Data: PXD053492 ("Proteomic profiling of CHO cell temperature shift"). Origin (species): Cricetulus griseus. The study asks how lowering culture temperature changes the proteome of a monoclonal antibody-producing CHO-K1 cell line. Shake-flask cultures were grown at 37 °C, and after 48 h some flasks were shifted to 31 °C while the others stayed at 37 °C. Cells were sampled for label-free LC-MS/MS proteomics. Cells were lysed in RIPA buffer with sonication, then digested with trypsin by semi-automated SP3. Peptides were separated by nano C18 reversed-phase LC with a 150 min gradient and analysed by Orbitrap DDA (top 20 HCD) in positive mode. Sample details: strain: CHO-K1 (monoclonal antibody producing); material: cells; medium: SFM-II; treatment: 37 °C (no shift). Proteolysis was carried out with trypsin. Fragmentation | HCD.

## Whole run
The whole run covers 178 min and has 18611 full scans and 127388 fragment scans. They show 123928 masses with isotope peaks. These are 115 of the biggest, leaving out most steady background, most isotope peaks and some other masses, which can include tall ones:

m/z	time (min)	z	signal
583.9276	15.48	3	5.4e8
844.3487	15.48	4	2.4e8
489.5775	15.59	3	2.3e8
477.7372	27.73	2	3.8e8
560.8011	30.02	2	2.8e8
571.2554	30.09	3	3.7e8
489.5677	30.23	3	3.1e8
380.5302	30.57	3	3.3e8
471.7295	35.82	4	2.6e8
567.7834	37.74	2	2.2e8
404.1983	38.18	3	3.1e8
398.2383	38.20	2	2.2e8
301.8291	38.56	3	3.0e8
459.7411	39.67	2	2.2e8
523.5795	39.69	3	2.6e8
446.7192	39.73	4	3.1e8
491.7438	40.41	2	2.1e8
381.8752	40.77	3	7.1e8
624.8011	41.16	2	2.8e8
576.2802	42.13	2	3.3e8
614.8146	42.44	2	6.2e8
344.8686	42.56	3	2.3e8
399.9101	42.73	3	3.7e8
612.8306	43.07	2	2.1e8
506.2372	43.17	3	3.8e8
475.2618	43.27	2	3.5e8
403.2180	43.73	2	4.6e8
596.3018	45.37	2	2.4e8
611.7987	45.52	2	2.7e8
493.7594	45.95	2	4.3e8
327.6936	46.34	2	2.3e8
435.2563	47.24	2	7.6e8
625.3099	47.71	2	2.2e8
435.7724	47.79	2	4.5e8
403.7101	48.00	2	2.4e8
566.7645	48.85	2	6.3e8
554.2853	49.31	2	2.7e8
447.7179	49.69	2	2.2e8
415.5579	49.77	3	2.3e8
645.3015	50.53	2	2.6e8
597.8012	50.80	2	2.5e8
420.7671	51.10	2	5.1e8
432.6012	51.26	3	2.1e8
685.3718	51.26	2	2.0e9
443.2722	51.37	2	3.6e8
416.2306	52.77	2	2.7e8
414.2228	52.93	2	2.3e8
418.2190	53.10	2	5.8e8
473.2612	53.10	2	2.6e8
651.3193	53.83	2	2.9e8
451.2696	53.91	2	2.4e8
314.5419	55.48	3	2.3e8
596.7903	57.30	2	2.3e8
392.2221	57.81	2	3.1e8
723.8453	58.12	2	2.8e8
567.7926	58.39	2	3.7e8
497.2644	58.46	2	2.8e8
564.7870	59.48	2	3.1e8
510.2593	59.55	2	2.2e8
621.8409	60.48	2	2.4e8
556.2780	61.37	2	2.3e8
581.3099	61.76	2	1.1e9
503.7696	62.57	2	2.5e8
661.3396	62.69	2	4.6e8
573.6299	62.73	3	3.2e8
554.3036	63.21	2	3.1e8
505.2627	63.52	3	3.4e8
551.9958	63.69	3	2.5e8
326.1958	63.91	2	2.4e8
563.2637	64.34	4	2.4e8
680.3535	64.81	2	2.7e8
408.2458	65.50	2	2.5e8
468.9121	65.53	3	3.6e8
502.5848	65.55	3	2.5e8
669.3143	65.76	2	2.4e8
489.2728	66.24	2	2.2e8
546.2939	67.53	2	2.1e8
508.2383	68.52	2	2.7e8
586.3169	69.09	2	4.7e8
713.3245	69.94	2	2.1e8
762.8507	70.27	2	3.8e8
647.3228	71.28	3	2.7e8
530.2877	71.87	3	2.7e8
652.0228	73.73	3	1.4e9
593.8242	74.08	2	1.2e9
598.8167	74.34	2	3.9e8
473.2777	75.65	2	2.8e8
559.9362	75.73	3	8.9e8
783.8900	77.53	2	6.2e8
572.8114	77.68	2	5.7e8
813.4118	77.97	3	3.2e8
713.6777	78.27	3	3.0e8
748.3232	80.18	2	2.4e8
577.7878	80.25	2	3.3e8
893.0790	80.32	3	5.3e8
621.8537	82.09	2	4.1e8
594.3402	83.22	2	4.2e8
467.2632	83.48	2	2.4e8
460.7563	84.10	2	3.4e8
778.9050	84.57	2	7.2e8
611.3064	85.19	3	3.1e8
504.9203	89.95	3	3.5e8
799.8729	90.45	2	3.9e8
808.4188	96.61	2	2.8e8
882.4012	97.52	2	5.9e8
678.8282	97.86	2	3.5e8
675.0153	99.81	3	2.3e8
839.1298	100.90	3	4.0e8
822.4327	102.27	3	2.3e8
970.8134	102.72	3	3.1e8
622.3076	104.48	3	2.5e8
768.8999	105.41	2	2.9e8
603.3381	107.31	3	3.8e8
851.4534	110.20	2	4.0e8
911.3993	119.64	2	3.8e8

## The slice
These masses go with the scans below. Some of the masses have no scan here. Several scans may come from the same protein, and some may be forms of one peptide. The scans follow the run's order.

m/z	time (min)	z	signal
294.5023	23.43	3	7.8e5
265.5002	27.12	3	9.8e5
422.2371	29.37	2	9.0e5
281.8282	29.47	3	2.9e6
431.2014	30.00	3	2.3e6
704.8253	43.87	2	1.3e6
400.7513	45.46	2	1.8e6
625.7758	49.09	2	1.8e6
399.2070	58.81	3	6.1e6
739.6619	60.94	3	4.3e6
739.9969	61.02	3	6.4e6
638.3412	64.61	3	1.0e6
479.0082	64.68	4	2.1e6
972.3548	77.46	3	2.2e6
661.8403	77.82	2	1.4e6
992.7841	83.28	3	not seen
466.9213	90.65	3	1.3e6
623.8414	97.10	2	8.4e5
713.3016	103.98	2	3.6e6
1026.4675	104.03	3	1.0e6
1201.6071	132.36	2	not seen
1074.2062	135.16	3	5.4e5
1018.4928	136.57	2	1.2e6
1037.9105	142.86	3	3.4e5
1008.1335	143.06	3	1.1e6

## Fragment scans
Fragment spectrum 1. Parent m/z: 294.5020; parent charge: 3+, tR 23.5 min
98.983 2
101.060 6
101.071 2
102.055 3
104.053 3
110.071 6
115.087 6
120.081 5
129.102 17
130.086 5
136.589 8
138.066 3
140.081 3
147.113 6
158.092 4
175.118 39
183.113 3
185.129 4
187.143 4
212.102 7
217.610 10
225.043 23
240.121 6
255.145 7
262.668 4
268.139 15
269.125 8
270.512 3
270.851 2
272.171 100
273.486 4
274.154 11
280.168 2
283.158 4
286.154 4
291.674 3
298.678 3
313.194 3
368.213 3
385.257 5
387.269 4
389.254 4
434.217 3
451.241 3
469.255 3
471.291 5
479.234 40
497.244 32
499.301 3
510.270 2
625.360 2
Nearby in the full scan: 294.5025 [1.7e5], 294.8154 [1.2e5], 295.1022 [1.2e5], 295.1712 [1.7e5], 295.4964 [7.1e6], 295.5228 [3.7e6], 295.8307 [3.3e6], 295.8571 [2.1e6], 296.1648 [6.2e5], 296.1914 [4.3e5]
Shortlist:
- ERPNLPR | 99%
Assigned peaks: 102.055 a1, 136.589 y2++, 158.092 y1-NH3, 175.118 y1, 212.102 int(PN), 240.121 b4-H2O++, 255.145 y2-NH3, 268.139 b2-H2O, 269.125 b2-NH3, 272.171 y2, 286.154 b2, 298.678 y5++, 368.213 y6-NH3++, 385.257 y3, 479.234 b4-H2O, 497.244 b4, 499.301 y4

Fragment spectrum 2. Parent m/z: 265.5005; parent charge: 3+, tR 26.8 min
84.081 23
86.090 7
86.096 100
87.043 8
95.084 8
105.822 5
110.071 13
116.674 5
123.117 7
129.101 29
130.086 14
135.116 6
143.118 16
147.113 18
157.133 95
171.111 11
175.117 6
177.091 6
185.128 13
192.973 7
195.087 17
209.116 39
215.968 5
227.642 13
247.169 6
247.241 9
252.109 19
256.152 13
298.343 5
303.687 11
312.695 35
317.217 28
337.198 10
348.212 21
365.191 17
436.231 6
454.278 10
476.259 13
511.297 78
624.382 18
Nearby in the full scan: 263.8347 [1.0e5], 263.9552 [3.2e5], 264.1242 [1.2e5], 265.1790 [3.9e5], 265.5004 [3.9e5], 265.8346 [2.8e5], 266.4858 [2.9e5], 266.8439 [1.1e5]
Shortlist:
- VALGHGLK | 99%
Assigned peaks: 84.081 imm(K-NH3), 86.096 imm(L/I), 110.071 imm(H), 129.101 y1-H2O, 130.086 y1-NH3, 143.118 a2, 147.113 y1, 157.133 int(AL-CO), 171.111 b2, 185.128 int(AL), 195.087 int(GH), 227.642 y4++, 252.109 int(GHG), 256.152 y5++, 312.695 y6++, 317.217 y3, 348.212 y7++, 365.191 int(LGHG), 454.278 y4, 511.297 y5, 624.382 y6

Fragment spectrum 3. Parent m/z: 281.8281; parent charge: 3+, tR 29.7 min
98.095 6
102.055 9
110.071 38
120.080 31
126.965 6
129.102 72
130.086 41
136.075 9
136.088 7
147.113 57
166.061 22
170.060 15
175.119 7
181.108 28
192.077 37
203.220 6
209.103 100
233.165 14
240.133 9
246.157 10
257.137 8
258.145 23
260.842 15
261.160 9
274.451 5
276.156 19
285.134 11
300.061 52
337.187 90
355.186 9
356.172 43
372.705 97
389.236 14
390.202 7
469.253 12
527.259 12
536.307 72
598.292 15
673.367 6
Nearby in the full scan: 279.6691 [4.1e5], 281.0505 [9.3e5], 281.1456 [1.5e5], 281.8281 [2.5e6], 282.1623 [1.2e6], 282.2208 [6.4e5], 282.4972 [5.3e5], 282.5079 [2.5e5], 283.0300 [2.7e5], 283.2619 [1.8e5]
Shortlist:
- VAHFLEK | 99%
Assigned peaks: 102.055 imm(E), 110.071 imm(H), 120.080 imm(F), 129.102 y1-H2O, 130.086 y1-NH3, 147.113 y1, 181.108 int(AH-CO), 209.103 int(AH), 233.165 int(FL-CO), 257.137 int(HF-CO), 258.145 y2-H2O, 261.160 int(FL), 276.156 y2, 285.134 int(HF), 337.187 y5++, 356.172 int(AHF), 372.705 y6++, 389.236 y3, 390.202 int(FLE), 469.253 int(AHFL), 527.259 int(HFLE), 536.307 y4, 673.367 y5

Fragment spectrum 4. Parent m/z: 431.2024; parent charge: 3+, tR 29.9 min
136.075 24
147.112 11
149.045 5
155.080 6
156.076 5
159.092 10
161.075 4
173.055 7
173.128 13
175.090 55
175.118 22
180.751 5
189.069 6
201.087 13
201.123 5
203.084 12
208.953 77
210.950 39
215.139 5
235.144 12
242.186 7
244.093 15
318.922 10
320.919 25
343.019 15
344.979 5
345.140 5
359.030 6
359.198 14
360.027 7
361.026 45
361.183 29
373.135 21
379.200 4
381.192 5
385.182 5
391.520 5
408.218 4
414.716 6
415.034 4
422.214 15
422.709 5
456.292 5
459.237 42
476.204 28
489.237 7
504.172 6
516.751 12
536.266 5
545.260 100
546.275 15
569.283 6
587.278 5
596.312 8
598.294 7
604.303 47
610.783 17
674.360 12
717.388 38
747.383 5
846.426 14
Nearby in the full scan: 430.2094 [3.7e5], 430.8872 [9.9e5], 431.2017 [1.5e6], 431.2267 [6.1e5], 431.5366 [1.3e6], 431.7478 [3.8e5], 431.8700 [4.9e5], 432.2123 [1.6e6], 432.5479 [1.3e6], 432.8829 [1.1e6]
Shortlist:
- AMGDAEIKDGER | 99%
Assigned peaks: 161.075 int(MG-CO), 173.055 int(GD), 175.090 a2, 175.118 y1, 189.069 int(MG), 201.087 int(AE), 203.084 b2, 242.186 int(IK), 244.093 int(GDA), 359.198 y6++, 361.183 y3, 373.135 int(GDAE), 414.716 y7-H2O++, 459.237 y8++, 476.204 y4, 516.751 y9++, 545.260 y10++, 587.278 y5-NH3, 604.303 y5, 610.783 y11++, 717.388 y6, 846.426 y7

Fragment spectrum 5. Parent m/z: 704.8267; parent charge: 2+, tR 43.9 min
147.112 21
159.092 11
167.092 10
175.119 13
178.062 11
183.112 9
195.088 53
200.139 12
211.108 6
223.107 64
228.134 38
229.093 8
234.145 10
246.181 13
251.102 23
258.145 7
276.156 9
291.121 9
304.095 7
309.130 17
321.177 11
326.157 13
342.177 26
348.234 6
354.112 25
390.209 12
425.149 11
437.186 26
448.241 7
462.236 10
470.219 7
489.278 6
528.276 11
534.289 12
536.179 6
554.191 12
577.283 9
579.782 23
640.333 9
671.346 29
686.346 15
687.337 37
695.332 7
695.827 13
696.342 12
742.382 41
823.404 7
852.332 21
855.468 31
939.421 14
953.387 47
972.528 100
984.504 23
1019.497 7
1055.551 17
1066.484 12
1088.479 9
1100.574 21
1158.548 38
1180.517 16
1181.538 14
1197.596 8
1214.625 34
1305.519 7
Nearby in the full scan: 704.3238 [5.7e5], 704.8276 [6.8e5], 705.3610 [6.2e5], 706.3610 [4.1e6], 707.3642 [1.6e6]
Shortlist:
- SYCAEIAHNVSSK | 99%
Assigned peaks: 147.112 y1, 223.107 a2, 234.145 y2, 251.102 b2, 304.095 int(CAE), 321.177 y3, 354.112 b3, 425.149 b4, 528.276 y10++, 534.289 y5, 536.179 b5-H2O, 554.191 b5, 579.782 y11++, 671.346 y6, 695.827 precursor-H2O++, 742.382 y7, 855.468 y8, 984.504 y9, 1055.551 y10, 1088.479 b10, 1158.548 y11

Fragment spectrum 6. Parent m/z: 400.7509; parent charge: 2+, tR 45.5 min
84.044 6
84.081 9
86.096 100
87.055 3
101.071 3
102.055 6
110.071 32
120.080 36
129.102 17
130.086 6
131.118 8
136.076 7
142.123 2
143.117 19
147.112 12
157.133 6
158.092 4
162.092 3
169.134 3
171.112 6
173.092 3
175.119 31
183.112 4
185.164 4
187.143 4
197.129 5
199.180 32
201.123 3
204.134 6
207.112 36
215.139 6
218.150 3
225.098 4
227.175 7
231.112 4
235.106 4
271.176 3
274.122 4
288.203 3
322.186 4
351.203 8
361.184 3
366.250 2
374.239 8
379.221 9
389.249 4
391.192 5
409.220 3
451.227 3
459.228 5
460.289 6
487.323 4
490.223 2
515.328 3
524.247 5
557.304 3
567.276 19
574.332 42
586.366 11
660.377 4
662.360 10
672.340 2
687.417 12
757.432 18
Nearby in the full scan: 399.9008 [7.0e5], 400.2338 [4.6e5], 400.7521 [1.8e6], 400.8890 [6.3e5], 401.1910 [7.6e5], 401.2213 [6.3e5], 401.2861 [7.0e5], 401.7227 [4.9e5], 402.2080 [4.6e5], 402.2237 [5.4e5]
Shortlist:
- LINATLR | 50%
- ILNATLR | 50%
Mass alone cannot separate the I and L versions.
Assigned peaks under the best match: 86.096 imm(L/I), 87.055 imm(N), 158.092 y1-NH3, 175.119 y1, 199.180 a2, 227.175 b2, 271.176 y2-NH3, 288.203 y2, 389.249 y3, 460.289 y4, 557.304 y5-NH3, 574.332 y5, 687.417 y6

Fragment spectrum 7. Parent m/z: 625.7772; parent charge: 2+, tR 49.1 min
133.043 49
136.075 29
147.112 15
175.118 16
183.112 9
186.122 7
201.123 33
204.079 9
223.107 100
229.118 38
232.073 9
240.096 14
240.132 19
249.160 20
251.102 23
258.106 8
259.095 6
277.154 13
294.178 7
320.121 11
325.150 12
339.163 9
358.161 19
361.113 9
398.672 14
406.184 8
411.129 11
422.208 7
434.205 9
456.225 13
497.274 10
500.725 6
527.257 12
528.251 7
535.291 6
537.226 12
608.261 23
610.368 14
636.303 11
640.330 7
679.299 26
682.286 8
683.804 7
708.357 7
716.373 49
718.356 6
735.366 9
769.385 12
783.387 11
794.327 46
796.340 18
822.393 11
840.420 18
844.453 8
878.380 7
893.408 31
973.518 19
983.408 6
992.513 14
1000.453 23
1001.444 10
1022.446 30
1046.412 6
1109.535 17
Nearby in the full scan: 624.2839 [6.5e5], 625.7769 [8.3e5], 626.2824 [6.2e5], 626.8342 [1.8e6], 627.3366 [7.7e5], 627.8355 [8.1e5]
Compared with scan 5, the neutral mass is about 158.10 Da lighter. Shared peaks include scan 5's b2. Shifted by that mass, divided by the ion's charge: that scan's y11 to 1000.453 (y9 here), y11++ to 500.725 (y9++ here).
Shortlist:
- SYC(cam)AEIAHNVS | 99%
Assigned peaks: 133.043 imm(C(cam)), 136.075 imm(Y), 223.107 a2, 251.102 b2, 411.129 b3, 456.225 y4, 500.725 y9++, 527.257 y5, 640.330 y6, 769.385 y7, 840.420 y8, 983.408 y9-NH3, 1000.453 y9

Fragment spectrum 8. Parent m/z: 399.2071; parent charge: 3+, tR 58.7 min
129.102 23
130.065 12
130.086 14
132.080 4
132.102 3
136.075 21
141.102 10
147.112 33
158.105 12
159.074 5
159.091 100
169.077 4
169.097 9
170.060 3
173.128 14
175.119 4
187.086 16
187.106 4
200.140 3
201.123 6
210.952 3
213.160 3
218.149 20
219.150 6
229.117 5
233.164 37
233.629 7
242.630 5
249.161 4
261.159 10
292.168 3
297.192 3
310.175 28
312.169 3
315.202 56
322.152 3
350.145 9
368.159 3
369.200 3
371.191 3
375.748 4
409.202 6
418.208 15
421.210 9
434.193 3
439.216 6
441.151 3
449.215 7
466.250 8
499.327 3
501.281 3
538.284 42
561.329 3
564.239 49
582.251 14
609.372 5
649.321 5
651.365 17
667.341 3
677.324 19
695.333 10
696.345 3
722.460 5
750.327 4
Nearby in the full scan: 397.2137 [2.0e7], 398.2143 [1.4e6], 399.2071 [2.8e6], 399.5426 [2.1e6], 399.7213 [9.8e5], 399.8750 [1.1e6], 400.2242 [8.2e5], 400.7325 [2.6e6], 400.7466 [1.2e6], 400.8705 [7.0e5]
Shortlist:
- ETHVDLWPAK | 99%
Assigned peaks: 129.102 y1-H2O, 130.086 y1-NH3, 141.102 int(PA-CO), 147.112 y1, 158.105 y3++, 159.091 imm(W), 169.097 int(PA), 200.140 y2-H2O, 201.123 y2-NH3, 218.149 y2, 219.150 y2 isotope, 229.117 int(DL), 242.630 y4-NH3++, 297.192 y3-H2O, 315.202 y3, 350.145 b3-H2O, 368.159 b3, 449.215 b4-H2O, 501.281 y4, 564.239 b5-H2O, 582.251 b5, 667.341 a6, 677.324 b6-H2O, 695.333 b6

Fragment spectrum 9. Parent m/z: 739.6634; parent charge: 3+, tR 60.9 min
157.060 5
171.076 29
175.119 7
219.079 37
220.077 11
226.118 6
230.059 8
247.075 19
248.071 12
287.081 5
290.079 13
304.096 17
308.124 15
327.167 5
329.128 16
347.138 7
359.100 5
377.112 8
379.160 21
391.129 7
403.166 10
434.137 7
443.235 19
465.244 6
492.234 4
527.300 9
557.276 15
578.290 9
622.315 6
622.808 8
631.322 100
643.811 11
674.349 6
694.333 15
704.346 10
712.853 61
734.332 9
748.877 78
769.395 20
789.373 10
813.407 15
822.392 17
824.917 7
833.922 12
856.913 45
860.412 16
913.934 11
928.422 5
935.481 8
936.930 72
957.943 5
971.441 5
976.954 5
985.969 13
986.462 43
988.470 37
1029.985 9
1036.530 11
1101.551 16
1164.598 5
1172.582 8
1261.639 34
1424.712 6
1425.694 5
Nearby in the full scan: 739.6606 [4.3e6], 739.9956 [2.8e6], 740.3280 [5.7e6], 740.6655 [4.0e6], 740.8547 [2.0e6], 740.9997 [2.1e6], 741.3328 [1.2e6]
Shortlist:
- DMGSC(cam)EIYPQTIQHNPNGR | 99%
Assigned peaks: 175.119 y1, 219.079 a2, 220.077 int(SC(cam)-CO), 226.118 int(PQ), 230.059 int(SC(cam)-H2O), 247.075 b2, 248.071 int(SC(cam)), 290.079 int(C(cam)E), 304.096 b3, 327.167 int(PQT), 359.100 int(SC(cam)E-H2O), 377.112 int(SC(cam)E), 391.129 b4, 403.166 int(C(cam)EI), 434.137 int(GSC(cam)E), 443.235 y4, 557.276 y5, 622.315 y11-H2O++, 622.808 y11-NH3++, 631.322 y11++, 694.333 y6, 704.346 y12-NH3++, 712.853 y12++, 769.395 y13++, 822.392 y7, 824.917 y14-H2O++, 833.922 y14++, 913.934 y15++, 935.481 y8, 976.954 y17-H2O++, 985.969 y17++, 1036.530 y9, 1164.598 y10, 1261.639 y11, 1424.712 y12

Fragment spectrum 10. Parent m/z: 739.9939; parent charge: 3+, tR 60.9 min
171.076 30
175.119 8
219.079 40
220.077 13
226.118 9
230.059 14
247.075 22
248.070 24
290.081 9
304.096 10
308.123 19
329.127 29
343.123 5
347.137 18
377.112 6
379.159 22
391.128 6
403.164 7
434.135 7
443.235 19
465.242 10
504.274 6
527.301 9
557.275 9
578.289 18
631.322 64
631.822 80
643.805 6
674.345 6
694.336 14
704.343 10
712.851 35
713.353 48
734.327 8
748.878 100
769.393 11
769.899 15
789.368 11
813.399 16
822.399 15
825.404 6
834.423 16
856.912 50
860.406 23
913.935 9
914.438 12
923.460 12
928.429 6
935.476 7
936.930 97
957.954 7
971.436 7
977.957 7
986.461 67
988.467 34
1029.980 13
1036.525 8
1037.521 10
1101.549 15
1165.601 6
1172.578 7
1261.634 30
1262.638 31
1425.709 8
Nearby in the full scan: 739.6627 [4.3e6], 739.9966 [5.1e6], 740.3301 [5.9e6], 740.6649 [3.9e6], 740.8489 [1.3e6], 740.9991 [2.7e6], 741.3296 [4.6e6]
Compared with scan 9, the neutral mass is about 0.99 Da heavier. Shared peaks include scan 9's b4, y1, y4, y5, y6, y7, y8 and y9. Moved by the same mass, divided by the ion's charge: scan 9's y11 to 1262.638, y11++ to 631.822, y12 to 1425.709, y12++ to 713.353, y13++ to 769.899.
Shortlist:
- DMGSC(cam)EIYPQ(deam)TIQHNPNGR | 90%
Assigned peaks: 175.119 y1, 219.079 a2, 247.075 b2, 304.096 b3, 377.112 int(SC(cam)E), 391.128 b4, 403.164 int(C(cam)EI), 434.135 int(GSC(cam)E), 443.235 y4, 557.275 y5, 631.822 y11++, 694.336 y6, 704.343 y12-H2O++, 713.353 y12++, 734.327 precursor-NH3+++, 769.899 y13++, 822.399 y7, 825.404 y14-H2O++, 834.423 y14++, 914.438 y15++, 935.476 y8, 957.954 y16++, 977.957 y17-NH3++, 986.461 y17++, 1036.525 y9, 1037.521 y9 isotope, 1262.638 y11, 1425.709 y12

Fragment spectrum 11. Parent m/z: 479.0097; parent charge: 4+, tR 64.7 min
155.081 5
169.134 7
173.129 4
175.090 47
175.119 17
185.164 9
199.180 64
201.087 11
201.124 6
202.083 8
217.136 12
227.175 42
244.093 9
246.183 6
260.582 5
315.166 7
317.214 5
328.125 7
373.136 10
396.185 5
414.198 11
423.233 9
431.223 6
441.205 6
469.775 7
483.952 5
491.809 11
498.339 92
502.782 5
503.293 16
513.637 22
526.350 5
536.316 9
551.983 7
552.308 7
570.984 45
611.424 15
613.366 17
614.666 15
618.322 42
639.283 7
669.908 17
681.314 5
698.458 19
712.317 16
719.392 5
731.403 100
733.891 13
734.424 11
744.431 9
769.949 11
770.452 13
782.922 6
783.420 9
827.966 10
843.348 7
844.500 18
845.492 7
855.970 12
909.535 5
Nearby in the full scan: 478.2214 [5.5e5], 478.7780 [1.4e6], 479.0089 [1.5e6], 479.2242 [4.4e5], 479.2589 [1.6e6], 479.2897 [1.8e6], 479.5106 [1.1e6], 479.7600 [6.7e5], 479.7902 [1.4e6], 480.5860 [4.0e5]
Against scan 4, this peptide measures about 621.42 Da heavier. Shifted by that mass, divided by the ion's charge: that scan's y6++ to 669.908 (y12++ here), y8++ to 769.949 (y14++ here), y10++ to 855.970 (y16++ here).
Shortlist:
- AMGDAEIKDGERLPLAVK | 99%
Assigned peaks: 175.090 a2, 244.093 int(GDA), 246.183 y2, 317.214 y3, 373.136 int(GDAE), 491.809 y9++, 513.637 y14+++, 551.983 y15+++, 570.984 y16+++, 613.366 y11++, 614.666 y17+++, 669.908 y12++, 734.424 y13++, 769.949 y14++, 770.452 y14++ isotope, 855.970 y16++

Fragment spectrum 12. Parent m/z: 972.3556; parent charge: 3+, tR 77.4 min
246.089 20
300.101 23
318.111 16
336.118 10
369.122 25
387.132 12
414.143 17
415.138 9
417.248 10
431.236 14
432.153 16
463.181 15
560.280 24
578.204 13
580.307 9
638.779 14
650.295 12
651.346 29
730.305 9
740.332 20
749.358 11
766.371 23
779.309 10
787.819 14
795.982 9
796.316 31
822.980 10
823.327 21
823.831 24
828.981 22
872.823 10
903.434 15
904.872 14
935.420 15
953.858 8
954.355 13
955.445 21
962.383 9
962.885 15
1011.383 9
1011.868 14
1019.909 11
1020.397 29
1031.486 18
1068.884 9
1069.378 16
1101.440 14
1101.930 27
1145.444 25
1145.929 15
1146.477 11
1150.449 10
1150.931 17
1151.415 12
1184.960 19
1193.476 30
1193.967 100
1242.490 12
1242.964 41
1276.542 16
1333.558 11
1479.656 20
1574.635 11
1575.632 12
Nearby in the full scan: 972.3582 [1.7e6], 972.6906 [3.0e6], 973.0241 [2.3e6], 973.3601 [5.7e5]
Shortlist:
- EGMNPSYDDYADS(ph)DEDQHDAYLER | 95%
Assigned peaks: 300.101 b3-H2O, 318.111 b3, 414.143 b4-H2O, 417.248 y3, 432.153 b4, 463.181 int(PSYD), 578.204 int(PSYDD), 580.307 y4, 651.346 y5, 730.305 y12-H3PO4++, 766.371 y6, 779.309 b7, 787.819 y13-H3PO4++, 903.434 y7, 904.872 y15-H3PO4++, 953.858 y15++, 954.355 y15++ isotope, 962.383 y16-H3PO4++, 962.885 y16-H3PO4++ isotope, 1031.486 y8, 1068.884 y17++, 1069.378 y17++ isotope, 1193.476 y20-H3PO4++, 1574.635 y13-H3PO4, 1575.632 y13-H3PO4 isotope

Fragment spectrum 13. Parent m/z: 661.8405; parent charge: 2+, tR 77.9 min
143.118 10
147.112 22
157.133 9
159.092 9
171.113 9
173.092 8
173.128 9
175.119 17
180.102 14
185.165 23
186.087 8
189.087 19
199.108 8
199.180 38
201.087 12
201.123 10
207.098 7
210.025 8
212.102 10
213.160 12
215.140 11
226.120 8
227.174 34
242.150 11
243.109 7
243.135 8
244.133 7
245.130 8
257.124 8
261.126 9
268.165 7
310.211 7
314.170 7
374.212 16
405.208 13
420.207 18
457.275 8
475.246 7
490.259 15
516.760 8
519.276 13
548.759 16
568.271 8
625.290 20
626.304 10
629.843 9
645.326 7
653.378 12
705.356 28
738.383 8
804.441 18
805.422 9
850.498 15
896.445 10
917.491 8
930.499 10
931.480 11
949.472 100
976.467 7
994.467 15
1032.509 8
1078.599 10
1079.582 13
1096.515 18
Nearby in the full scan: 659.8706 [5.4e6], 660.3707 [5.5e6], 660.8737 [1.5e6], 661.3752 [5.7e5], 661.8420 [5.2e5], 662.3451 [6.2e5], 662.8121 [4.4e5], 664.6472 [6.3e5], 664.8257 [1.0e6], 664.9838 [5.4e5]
Shortlist:
- ILM(ox)PNIGYGSNK | 99%
Assigned peaks: 147.112 y1, 199.180 a2, 227.174 b2, 244.133 y2-NH3, 310.211 b3-CH4SO, 374.212 b3, 405.208 y4, 475.246 y9++, 516.760 y10-CH4SO++, 548.759 y10++, 568.271 y5, 625.290 y6, 629.843 precursor-CH4SO++, 738.383 y7, 931.480 y9-H2O, 949.472 y9, 1032.509 y10-CH4SO, 1096.515 y10

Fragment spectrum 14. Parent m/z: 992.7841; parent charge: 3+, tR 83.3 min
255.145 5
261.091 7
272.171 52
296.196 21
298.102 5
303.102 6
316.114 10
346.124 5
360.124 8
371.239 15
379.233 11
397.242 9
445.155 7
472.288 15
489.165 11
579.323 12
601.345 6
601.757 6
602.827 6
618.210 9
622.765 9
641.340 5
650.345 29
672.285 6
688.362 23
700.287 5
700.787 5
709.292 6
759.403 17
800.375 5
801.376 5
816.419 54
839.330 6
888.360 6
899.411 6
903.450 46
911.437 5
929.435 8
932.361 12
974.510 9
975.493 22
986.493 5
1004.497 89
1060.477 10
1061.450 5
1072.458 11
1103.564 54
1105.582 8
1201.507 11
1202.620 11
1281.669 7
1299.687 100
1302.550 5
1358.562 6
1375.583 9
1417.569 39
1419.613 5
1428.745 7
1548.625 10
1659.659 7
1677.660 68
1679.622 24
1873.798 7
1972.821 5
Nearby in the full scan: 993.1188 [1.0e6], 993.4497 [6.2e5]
Shortlist:
- (ac)-MEGEEKPTQETDMEPVVTSGASETVPR | 99%
Assigned peaks: 255.145 y2-NH3, 261.091 int(ME), 272.171 y2, 296.196 int(PVV), 298.102 int(EGE-H2O), 303.102 b2, 316.114 int(EGE), 346.124 int(ETD), 360.124 b3, 371.239 y3, 397.242 int(PVVT), 445.155 int(EGEE), 472.288 y4, 489.165 b4, 618.210 b5, 641.340 y13-H2O++, 650.345 y13++, 672.285 int(PTQETD), 688.362 y6, 700.287 b12-H2O++, 700.787 b12-NH3++, 709.292 b12++, 759.403 y7, 816.419 y8, 839.330 b14++, 903.450 y9, 986.493 y10-H2O, 1004.497 y10, 1072.458 b9, 1103.564 y11, 1201.507 b10, 1202.620 y12, 1281.669 y13-H2O, 1299.687 y13, 1302.550 b11, 1417.569 b12, 1428.745 y14, 1548.625 b13, 1659.659 b14-H2O, 1677.660 b14, 1873.798 b16, 1972.821 b17

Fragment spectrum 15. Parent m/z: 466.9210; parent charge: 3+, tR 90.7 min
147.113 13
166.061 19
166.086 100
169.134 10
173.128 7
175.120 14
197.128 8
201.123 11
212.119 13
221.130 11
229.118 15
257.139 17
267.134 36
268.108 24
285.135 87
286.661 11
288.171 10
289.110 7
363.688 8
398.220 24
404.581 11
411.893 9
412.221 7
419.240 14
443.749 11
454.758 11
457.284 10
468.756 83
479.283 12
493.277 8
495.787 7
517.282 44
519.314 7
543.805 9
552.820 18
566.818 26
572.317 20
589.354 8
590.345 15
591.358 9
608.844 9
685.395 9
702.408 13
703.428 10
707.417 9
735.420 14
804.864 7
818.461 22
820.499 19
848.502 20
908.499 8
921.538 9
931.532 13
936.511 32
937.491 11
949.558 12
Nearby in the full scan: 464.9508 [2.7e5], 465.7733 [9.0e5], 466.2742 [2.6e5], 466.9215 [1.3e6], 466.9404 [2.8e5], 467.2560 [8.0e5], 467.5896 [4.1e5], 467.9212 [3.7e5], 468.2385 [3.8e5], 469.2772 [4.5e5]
Shortlist:
- FHLGDRPIPVTF | 99%
Assigned peaks: 166.086 y1, 169.134 int(PV-CO), 173.128 int(VT-CO), 197.128 int(PV), 201.123 int(VT), 257.139 a2, 267.134 y2, 285.135 b2, 363.688 b6++, 398.220 b3, 468.756 b8++, 517.282 b9++, 566.818 b10++, 936.511 b8

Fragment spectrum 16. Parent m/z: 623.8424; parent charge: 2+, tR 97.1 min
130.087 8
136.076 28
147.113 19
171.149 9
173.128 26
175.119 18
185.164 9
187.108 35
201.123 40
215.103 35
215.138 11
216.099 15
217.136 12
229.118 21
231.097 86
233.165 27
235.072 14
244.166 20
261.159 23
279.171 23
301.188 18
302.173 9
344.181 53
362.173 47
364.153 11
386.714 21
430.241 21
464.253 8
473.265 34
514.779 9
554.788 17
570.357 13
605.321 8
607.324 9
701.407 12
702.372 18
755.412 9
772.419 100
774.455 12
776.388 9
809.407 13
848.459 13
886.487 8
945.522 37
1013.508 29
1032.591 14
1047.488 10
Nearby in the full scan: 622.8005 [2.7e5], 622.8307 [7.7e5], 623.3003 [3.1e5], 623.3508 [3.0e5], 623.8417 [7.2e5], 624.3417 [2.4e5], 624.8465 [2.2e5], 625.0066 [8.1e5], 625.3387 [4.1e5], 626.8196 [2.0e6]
Shortlist:
- SLTPFMVNIPK | 99%
Assigned peaks: 130.087 y1-NH3, 147.113 y1, 173.128 a2, 201.123 b2, 244.166 y2, 302.173 b3, 473.265 y8++, 514.779 y9-H2O++, 570.357 y5, 701.407 y6, 776.388 b7, 848.459 y7, 945.522 y8

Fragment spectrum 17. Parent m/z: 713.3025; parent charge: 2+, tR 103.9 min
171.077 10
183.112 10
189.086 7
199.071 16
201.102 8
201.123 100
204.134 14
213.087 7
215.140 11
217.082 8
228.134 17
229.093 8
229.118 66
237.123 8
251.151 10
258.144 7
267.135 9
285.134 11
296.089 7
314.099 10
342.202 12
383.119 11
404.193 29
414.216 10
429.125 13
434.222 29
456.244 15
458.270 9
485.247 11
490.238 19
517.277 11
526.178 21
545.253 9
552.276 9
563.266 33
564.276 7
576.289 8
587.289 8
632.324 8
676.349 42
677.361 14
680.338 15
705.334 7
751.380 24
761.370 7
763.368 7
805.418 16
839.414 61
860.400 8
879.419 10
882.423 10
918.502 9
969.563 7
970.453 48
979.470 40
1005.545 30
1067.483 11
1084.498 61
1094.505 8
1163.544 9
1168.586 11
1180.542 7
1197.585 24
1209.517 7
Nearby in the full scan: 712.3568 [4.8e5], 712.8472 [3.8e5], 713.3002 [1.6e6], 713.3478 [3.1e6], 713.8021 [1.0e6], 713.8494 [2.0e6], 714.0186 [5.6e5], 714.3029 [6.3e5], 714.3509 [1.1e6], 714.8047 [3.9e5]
Shortlist: no peptide assigned
Seems to contain ions of: DLLNMYIETEGK, 2+, precursor 713.35. Ions: 204.134 y2, 229.118 b2, 342.202 b3, 434.222 y4, 456.244 b4, 563.266 y5, 587.289 b5, 676.349 y6, 839.414 y7, 970.453 y8, 1084.498 y9, 1197.585 y10

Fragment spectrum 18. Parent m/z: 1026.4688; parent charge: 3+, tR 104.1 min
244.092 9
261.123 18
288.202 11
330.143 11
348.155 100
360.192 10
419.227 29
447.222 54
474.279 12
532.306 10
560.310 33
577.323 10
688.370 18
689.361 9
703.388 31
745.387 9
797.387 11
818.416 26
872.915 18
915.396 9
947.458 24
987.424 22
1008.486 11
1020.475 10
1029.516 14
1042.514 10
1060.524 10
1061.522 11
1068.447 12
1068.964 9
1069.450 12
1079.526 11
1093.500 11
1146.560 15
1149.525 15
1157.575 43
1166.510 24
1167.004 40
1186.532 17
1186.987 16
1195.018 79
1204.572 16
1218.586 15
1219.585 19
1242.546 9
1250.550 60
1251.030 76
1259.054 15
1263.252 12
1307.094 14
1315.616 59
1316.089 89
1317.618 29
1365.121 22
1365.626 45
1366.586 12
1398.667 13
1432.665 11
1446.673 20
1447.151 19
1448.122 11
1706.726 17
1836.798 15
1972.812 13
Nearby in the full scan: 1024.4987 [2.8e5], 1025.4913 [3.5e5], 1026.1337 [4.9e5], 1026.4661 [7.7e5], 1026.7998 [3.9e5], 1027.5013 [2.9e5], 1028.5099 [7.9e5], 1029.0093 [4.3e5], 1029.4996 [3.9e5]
Shortlist:
- SPYVLQGPVYHENC(cam)DC(cam)PLEDSAAWLR selected as M+1 | 99%
Assigned peaks: 244.092 int(EN), 261.123 int(PY), 288.202 y2, 330.143 b3-H2O, 348.155 b3, 360.192 int(PYV), 419.227 a4, 447.222 b4, 474.279 y3, 560.310 b5, 688.370 b6, 703.388 y6, 745.387 b7, 818.416 y7, 947.458 y8, 1020.475 precursor-NH3+++, 1042.514 y9-H2O, 1060.524 y9, 1061.522 y9 isotope, 1068.447 y17++, 1157.575 y10, 1166.510 y19++, 1167.004 y19++ isotope, 1195.018 y20++, 1250.550 y21-NH3++, 1259.054 y21++, 1307.094 y22-NH3++, 1315.616 y22++, 1317.618 y11, 1365.121 y23++, 1365.626 y23++ isotope, 1432.665 y12, 1446.673 y24++, 1706.726 y14, 1972.812 y16

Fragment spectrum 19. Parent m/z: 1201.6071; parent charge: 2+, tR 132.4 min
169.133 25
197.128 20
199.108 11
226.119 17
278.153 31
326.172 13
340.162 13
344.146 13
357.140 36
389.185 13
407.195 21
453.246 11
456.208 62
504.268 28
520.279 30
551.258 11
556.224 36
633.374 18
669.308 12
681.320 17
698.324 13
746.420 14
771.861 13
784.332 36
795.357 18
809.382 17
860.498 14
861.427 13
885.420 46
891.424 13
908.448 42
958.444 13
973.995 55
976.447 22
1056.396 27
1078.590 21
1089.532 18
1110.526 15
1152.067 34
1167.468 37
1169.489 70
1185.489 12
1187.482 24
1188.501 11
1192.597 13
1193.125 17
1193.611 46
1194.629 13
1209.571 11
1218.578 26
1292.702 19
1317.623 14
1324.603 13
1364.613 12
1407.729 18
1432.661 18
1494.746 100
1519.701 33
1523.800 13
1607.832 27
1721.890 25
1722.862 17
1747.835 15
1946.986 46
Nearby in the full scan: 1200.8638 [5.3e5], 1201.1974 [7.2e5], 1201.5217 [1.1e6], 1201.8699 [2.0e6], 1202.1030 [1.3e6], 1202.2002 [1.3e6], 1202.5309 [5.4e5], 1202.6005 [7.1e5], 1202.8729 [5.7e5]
Shortlist:
- VPSGDPQNISDVDAFNLLLEMK | 90%
Assigned peaks: 169.133 a2, 197.128 b2, 226.119 int(PQ), 278.153 y2, 340.162 int(PQN), 357.140 int(PSGD), 389.185 y3-H2O, 407.195 y3, 453.246 int(PQNI), 456.208 b5, 520.279 y4, 633.374 y5, 681.320 b7, 795.357 b8, 860.498 y7, 861.427 y15++, 891.424 b9-NH3, 908.448 b9, 973.995 y17++, 1078.590 y9, 1152.067 y21++, 1192.597 precursor-H2O++, 1193.611 y10, 1209.571 b12, 1292.702 y11, 1324.603 b13, 1407.729 y12, 1494.746 y13, 1607.832 y14, 1721.890 y15, 1946.986 y17

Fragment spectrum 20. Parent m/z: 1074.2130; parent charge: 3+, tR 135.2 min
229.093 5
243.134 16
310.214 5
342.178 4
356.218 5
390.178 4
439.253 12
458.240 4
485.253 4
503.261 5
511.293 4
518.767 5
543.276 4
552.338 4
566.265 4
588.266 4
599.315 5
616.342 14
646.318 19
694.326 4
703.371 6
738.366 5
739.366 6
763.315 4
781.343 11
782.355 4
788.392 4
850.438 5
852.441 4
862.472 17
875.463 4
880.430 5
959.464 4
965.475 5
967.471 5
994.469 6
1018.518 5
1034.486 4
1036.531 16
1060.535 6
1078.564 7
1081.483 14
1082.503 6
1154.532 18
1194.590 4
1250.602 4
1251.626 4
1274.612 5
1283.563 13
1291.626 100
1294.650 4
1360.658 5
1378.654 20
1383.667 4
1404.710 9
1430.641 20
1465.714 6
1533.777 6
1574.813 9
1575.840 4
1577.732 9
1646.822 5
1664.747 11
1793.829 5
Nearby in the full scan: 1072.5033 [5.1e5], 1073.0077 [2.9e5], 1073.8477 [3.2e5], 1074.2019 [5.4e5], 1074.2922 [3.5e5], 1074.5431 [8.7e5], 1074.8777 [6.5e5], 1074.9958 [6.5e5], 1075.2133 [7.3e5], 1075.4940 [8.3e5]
Shortlist:
- FGGQLLSFDIGDQPVLEIPLSNVSQC(cam)TTGK | 99%
Assigned peaks: 310.214 int(PVL), 390.178 b4, 439.253 int(PVLE), 485.253 b5-H2O, 503.261 b5, 552.338 int(PVLEI), 566.265 y5, 599.315 b6-NH3, 616.342 b6, 646.318 y12++, 694.326 y6, 703.371 b7, 781.343 y7, 850.438 b8, 880.430 y8, 965.475 b9, 994.469 y9, 1060.535 b10-H2O, 1078.564 b10, 1081.483 y10, 1194.590 y11, 1250.602 b12, 1274.612 y12-NH3, 1291.626 y12, 1294.650 y24-NH3++, 1360.658 b13-H2O, 1378.654 b13, 1404.710 y13, 1533.777 y14, 1574.813 b15, 1646.822 y15
Looks chimeric with: IEIESFFEGEDFSETLTR, 2+, precursor 1075.00. Ions: 243.134 b2, 356.218 b3, 1154.532 y10, 1430.641 y12, 1664.747 y14

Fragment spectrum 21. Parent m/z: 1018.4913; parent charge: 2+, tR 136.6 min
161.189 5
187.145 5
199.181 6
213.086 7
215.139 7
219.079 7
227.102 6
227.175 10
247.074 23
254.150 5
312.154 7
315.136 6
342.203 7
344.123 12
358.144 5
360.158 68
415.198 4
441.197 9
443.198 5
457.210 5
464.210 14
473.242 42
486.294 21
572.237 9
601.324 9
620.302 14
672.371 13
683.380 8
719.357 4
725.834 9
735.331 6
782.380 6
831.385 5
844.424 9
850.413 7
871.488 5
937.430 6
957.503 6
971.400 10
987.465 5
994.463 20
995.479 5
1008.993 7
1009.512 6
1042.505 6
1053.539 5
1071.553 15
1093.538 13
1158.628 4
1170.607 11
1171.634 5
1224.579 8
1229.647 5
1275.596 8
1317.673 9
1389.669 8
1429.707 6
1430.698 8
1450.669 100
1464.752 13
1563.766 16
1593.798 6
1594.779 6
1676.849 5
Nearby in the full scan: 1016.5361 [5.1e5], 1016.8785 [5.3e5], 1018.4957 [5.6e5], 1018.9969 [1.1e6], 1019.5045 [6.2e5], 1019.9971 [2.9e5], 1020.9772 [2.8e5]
Shortlist:
- MPDVEFFVNLGDWPLEK | 98%
Assigned peaks: 344.123 b3, 415.198 a4, 443.198 b4, 486.294 y4, 572.237 b5, 672.371 y5, 844.424 y7, 957.503 y8, 1053.539 y9-H2O, 1071.553 y9, 1170.607 y10, 1317.673 y11, 1464.752 y12, 1593.798 y13

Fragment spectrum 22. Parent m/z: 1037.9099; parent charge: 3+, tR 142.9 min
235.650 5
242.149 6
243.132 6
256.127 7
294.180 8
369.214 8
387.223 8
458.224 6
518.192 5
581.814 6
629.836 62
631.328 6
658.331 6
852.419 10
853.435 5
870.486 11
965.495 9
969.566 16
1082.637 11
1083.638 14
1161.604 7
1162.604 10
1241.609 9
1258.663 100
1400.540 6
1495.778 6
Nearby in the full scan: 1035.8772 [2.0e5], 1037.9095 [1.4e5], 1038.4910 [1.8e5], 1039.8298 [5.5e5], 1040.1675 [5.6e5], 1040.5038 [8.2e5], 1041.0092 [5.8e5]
Shortlist:
- VSSIIEQLVIIESLTNIPPVNEDTVIFK selected as M+1 | 85%
Assigned peaks: 242.149 int(QL), 243.132 int(IE), 256.127 b3-H2O, 294.180 y2, 369.214 b4-H2O, 387.223 b4, 629.836 y11++, 870.486 b8, 965.495 y8, 969.566 b9, 1082.637 b10, 1083.638 b10 isotope, 1161.604 y10, 1162.604 y10 isotope, 1258.663 y11

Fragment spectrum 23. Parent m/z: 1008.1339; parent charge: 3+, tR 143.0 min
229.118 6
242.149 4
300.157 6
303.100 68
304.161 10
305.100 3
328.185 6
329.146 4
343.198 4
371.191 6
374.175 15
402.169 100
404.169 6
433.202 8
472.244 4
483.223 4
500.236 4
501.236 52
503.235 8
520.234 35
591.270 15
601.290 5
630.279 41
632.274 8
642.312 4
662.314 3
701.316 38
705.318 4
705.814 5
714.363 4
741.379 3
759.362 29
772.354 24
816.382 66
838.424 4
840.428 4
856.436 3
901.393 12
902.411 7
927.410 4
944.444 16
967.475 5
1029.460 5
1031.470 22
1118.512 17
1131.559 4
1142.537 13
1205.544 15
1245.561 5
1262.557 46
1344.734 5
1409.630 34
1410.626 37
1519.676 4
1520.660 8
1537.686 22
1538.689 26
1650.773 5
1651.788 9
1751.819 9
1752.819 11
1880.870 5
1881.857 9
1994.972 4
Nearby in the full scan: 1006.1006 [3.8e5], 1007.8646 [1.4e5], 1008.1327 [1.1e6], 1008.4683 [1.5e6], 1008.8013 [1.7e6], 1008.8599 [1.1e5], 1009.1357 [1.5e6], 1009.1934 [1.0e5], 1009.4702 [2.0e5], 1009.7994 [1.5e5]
Shortlist:
- (ac)-MEVVEAAEQLETLQFGSSSQGPAASEER | 99%
Assigned peaks: 229.118 int(EV), 242.149 int(QL), 300.157 int(VEA), 303.100 b2, 304.161 y2, 328.185 int(EVV), 329.146 int(AEQ), 343.198 int(TLQ), 371.191 int(EQL), 374.175 a3, 402.169 b3, 433.202 y3, 483.223 b4-H2O, 500.236 int(EQLE), 501.236 b4, 520.234 y4, 591.270 y5, 630.279 b5, 662.314 y6, 701.316 b6, 705.318 y14++, 705.814 y14++ isotope, 759.362 y7, 772.354 b7, 816.382 y8, 901.393 b8, 927.410 y9-NH3, 944.444 y9, 1029.460 b9, 1031.470 y10, 1118.512 y11, 1142.537 b10, 1205.544 y12, 1262.557 y13, 1409.630 y14, 1410.626 y14 isotope, 1519.676 y15-H2O, 1520.660 y15-NH3, 1537.686 y15, 1538.689 y15 isotope, 1650.773 y16, 1651.788 y16 isotope, 1751.819 y17, 1752.819 y17 isotope, 1880.870 y18

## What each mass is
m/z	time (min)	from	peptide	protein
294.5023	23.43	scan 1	ERPNLPR	Trabd
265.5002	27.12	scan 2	VALGHGLK	Ssrp1
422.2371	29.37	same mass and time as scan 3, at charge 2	VAHFLEK	Copb2
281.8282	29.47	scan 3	VAHFLEK	Copb2
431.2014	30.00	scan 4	AMGDAEIKDGER	Copb2
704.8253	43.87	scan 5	SYCAEIAHNVSSK	Rpl32
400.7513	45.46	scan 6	LINATLR (I or L uncertain)	Abcc5
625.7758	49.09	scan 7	SYC(cam)AEIAHNVS	Rpl32
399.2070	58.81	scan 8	ETHVDLWPAK	Copb2
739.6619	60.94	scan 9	DMGSC(cam)EIYPQTIQHNPNGR	Copb2
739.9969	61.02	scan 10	DMGSC(cam)EIYPQ(deam)TIQHNPNGR	Copb2
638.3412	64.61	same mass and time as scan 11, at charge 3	AMGDAEIKDGERLPLAVK	Copb2
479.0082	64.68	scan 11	AMGDAEIKDGERLPLAVK	Copb2
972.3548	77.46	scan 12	EGMNPSYDDYADS(ph)DEDQHDAYLER	Ssrp1
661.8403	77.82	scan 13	ILM(ox)PNIGYGSNK	Rpl32
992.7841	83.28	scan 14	(ac)-MEGEEKPTQETDMEPVVTSGASETVPR	Trabd
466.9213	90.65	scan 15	FHLGDRPIPVTF	Trabd
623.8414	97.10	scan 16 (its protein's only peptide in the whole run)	SLTPFMVNIPK	Dixdc1 (rests on one peptide)
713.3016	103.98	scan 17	unknown	-
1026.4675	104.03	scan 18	SPYVLQGPVYHENC(cam)DC(cam)PLEDSAAWLR selected as M+1	KDEL motif-containing protein 1 (A0A061IJC9)
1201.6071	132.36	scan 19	VPSGDPQNISDVDAFNLLLEMK	Trabd
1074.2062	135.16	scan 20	FGGQLLSFDIGDQPVLEIPLSNVSQC(cam)TTGK	Ssrp1
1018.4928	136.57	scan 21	MPDVEFFVNLGDWPLEK	KDEL motif-containing protein 1 (A0A061IJC9)
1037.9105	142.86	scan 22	VSSIIEQLVIIESLTNIPPVNEDTVIFK selected as M+1	Naf1
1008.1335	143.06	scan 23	(ac)-MEVVEAAEQLETLQFGSSSQGPAASEER	Naf1

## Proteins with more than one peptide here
- Scans 1, 14, 15 and 19: 4 peptides of TraB domain containing (Trabd, G3I2V0). These scans cover residues 1-49, 55-61 and 185-196 of its 376 residues.
- Scans 2, 12 and 20: 3 peptides of FACT complex subunit SSRP1 (Ssrp1, G3HRJ1). These scans cover residues 56-63, 114-143 and 432-455 of its 709 residues.
- Scans 3, 4, 8, 9, 10 and 11: 5 peptides of Coatomer subunit beta' (Copb2, A0A8C2L9G7). These scans cover residues 329-365, 621-627 and 813-822 of its 905 residues.
- Scans 5, 7 and 13: 3 peptides of 60S ribosomal protein L32 (Rpl32, A0A3L7H9B1). These scans cover residues 53-64 and 94-106 of its 135 residues.
- Scans 18 and 21: 2 peptides of KDEL motif-containing protein 1 (H671_2g5847, A0A061IJC9). These scans cover residues 124-149 and 227-243 of its 951 residues.
- Scans 22 and 23: 2 peptides of H/ACA ribonucleoprotein complex non-core subunit NAF1 (Naf1, A0A9J7EX58). These scans cover residues 1-28 and 176-203 of its 465 residues.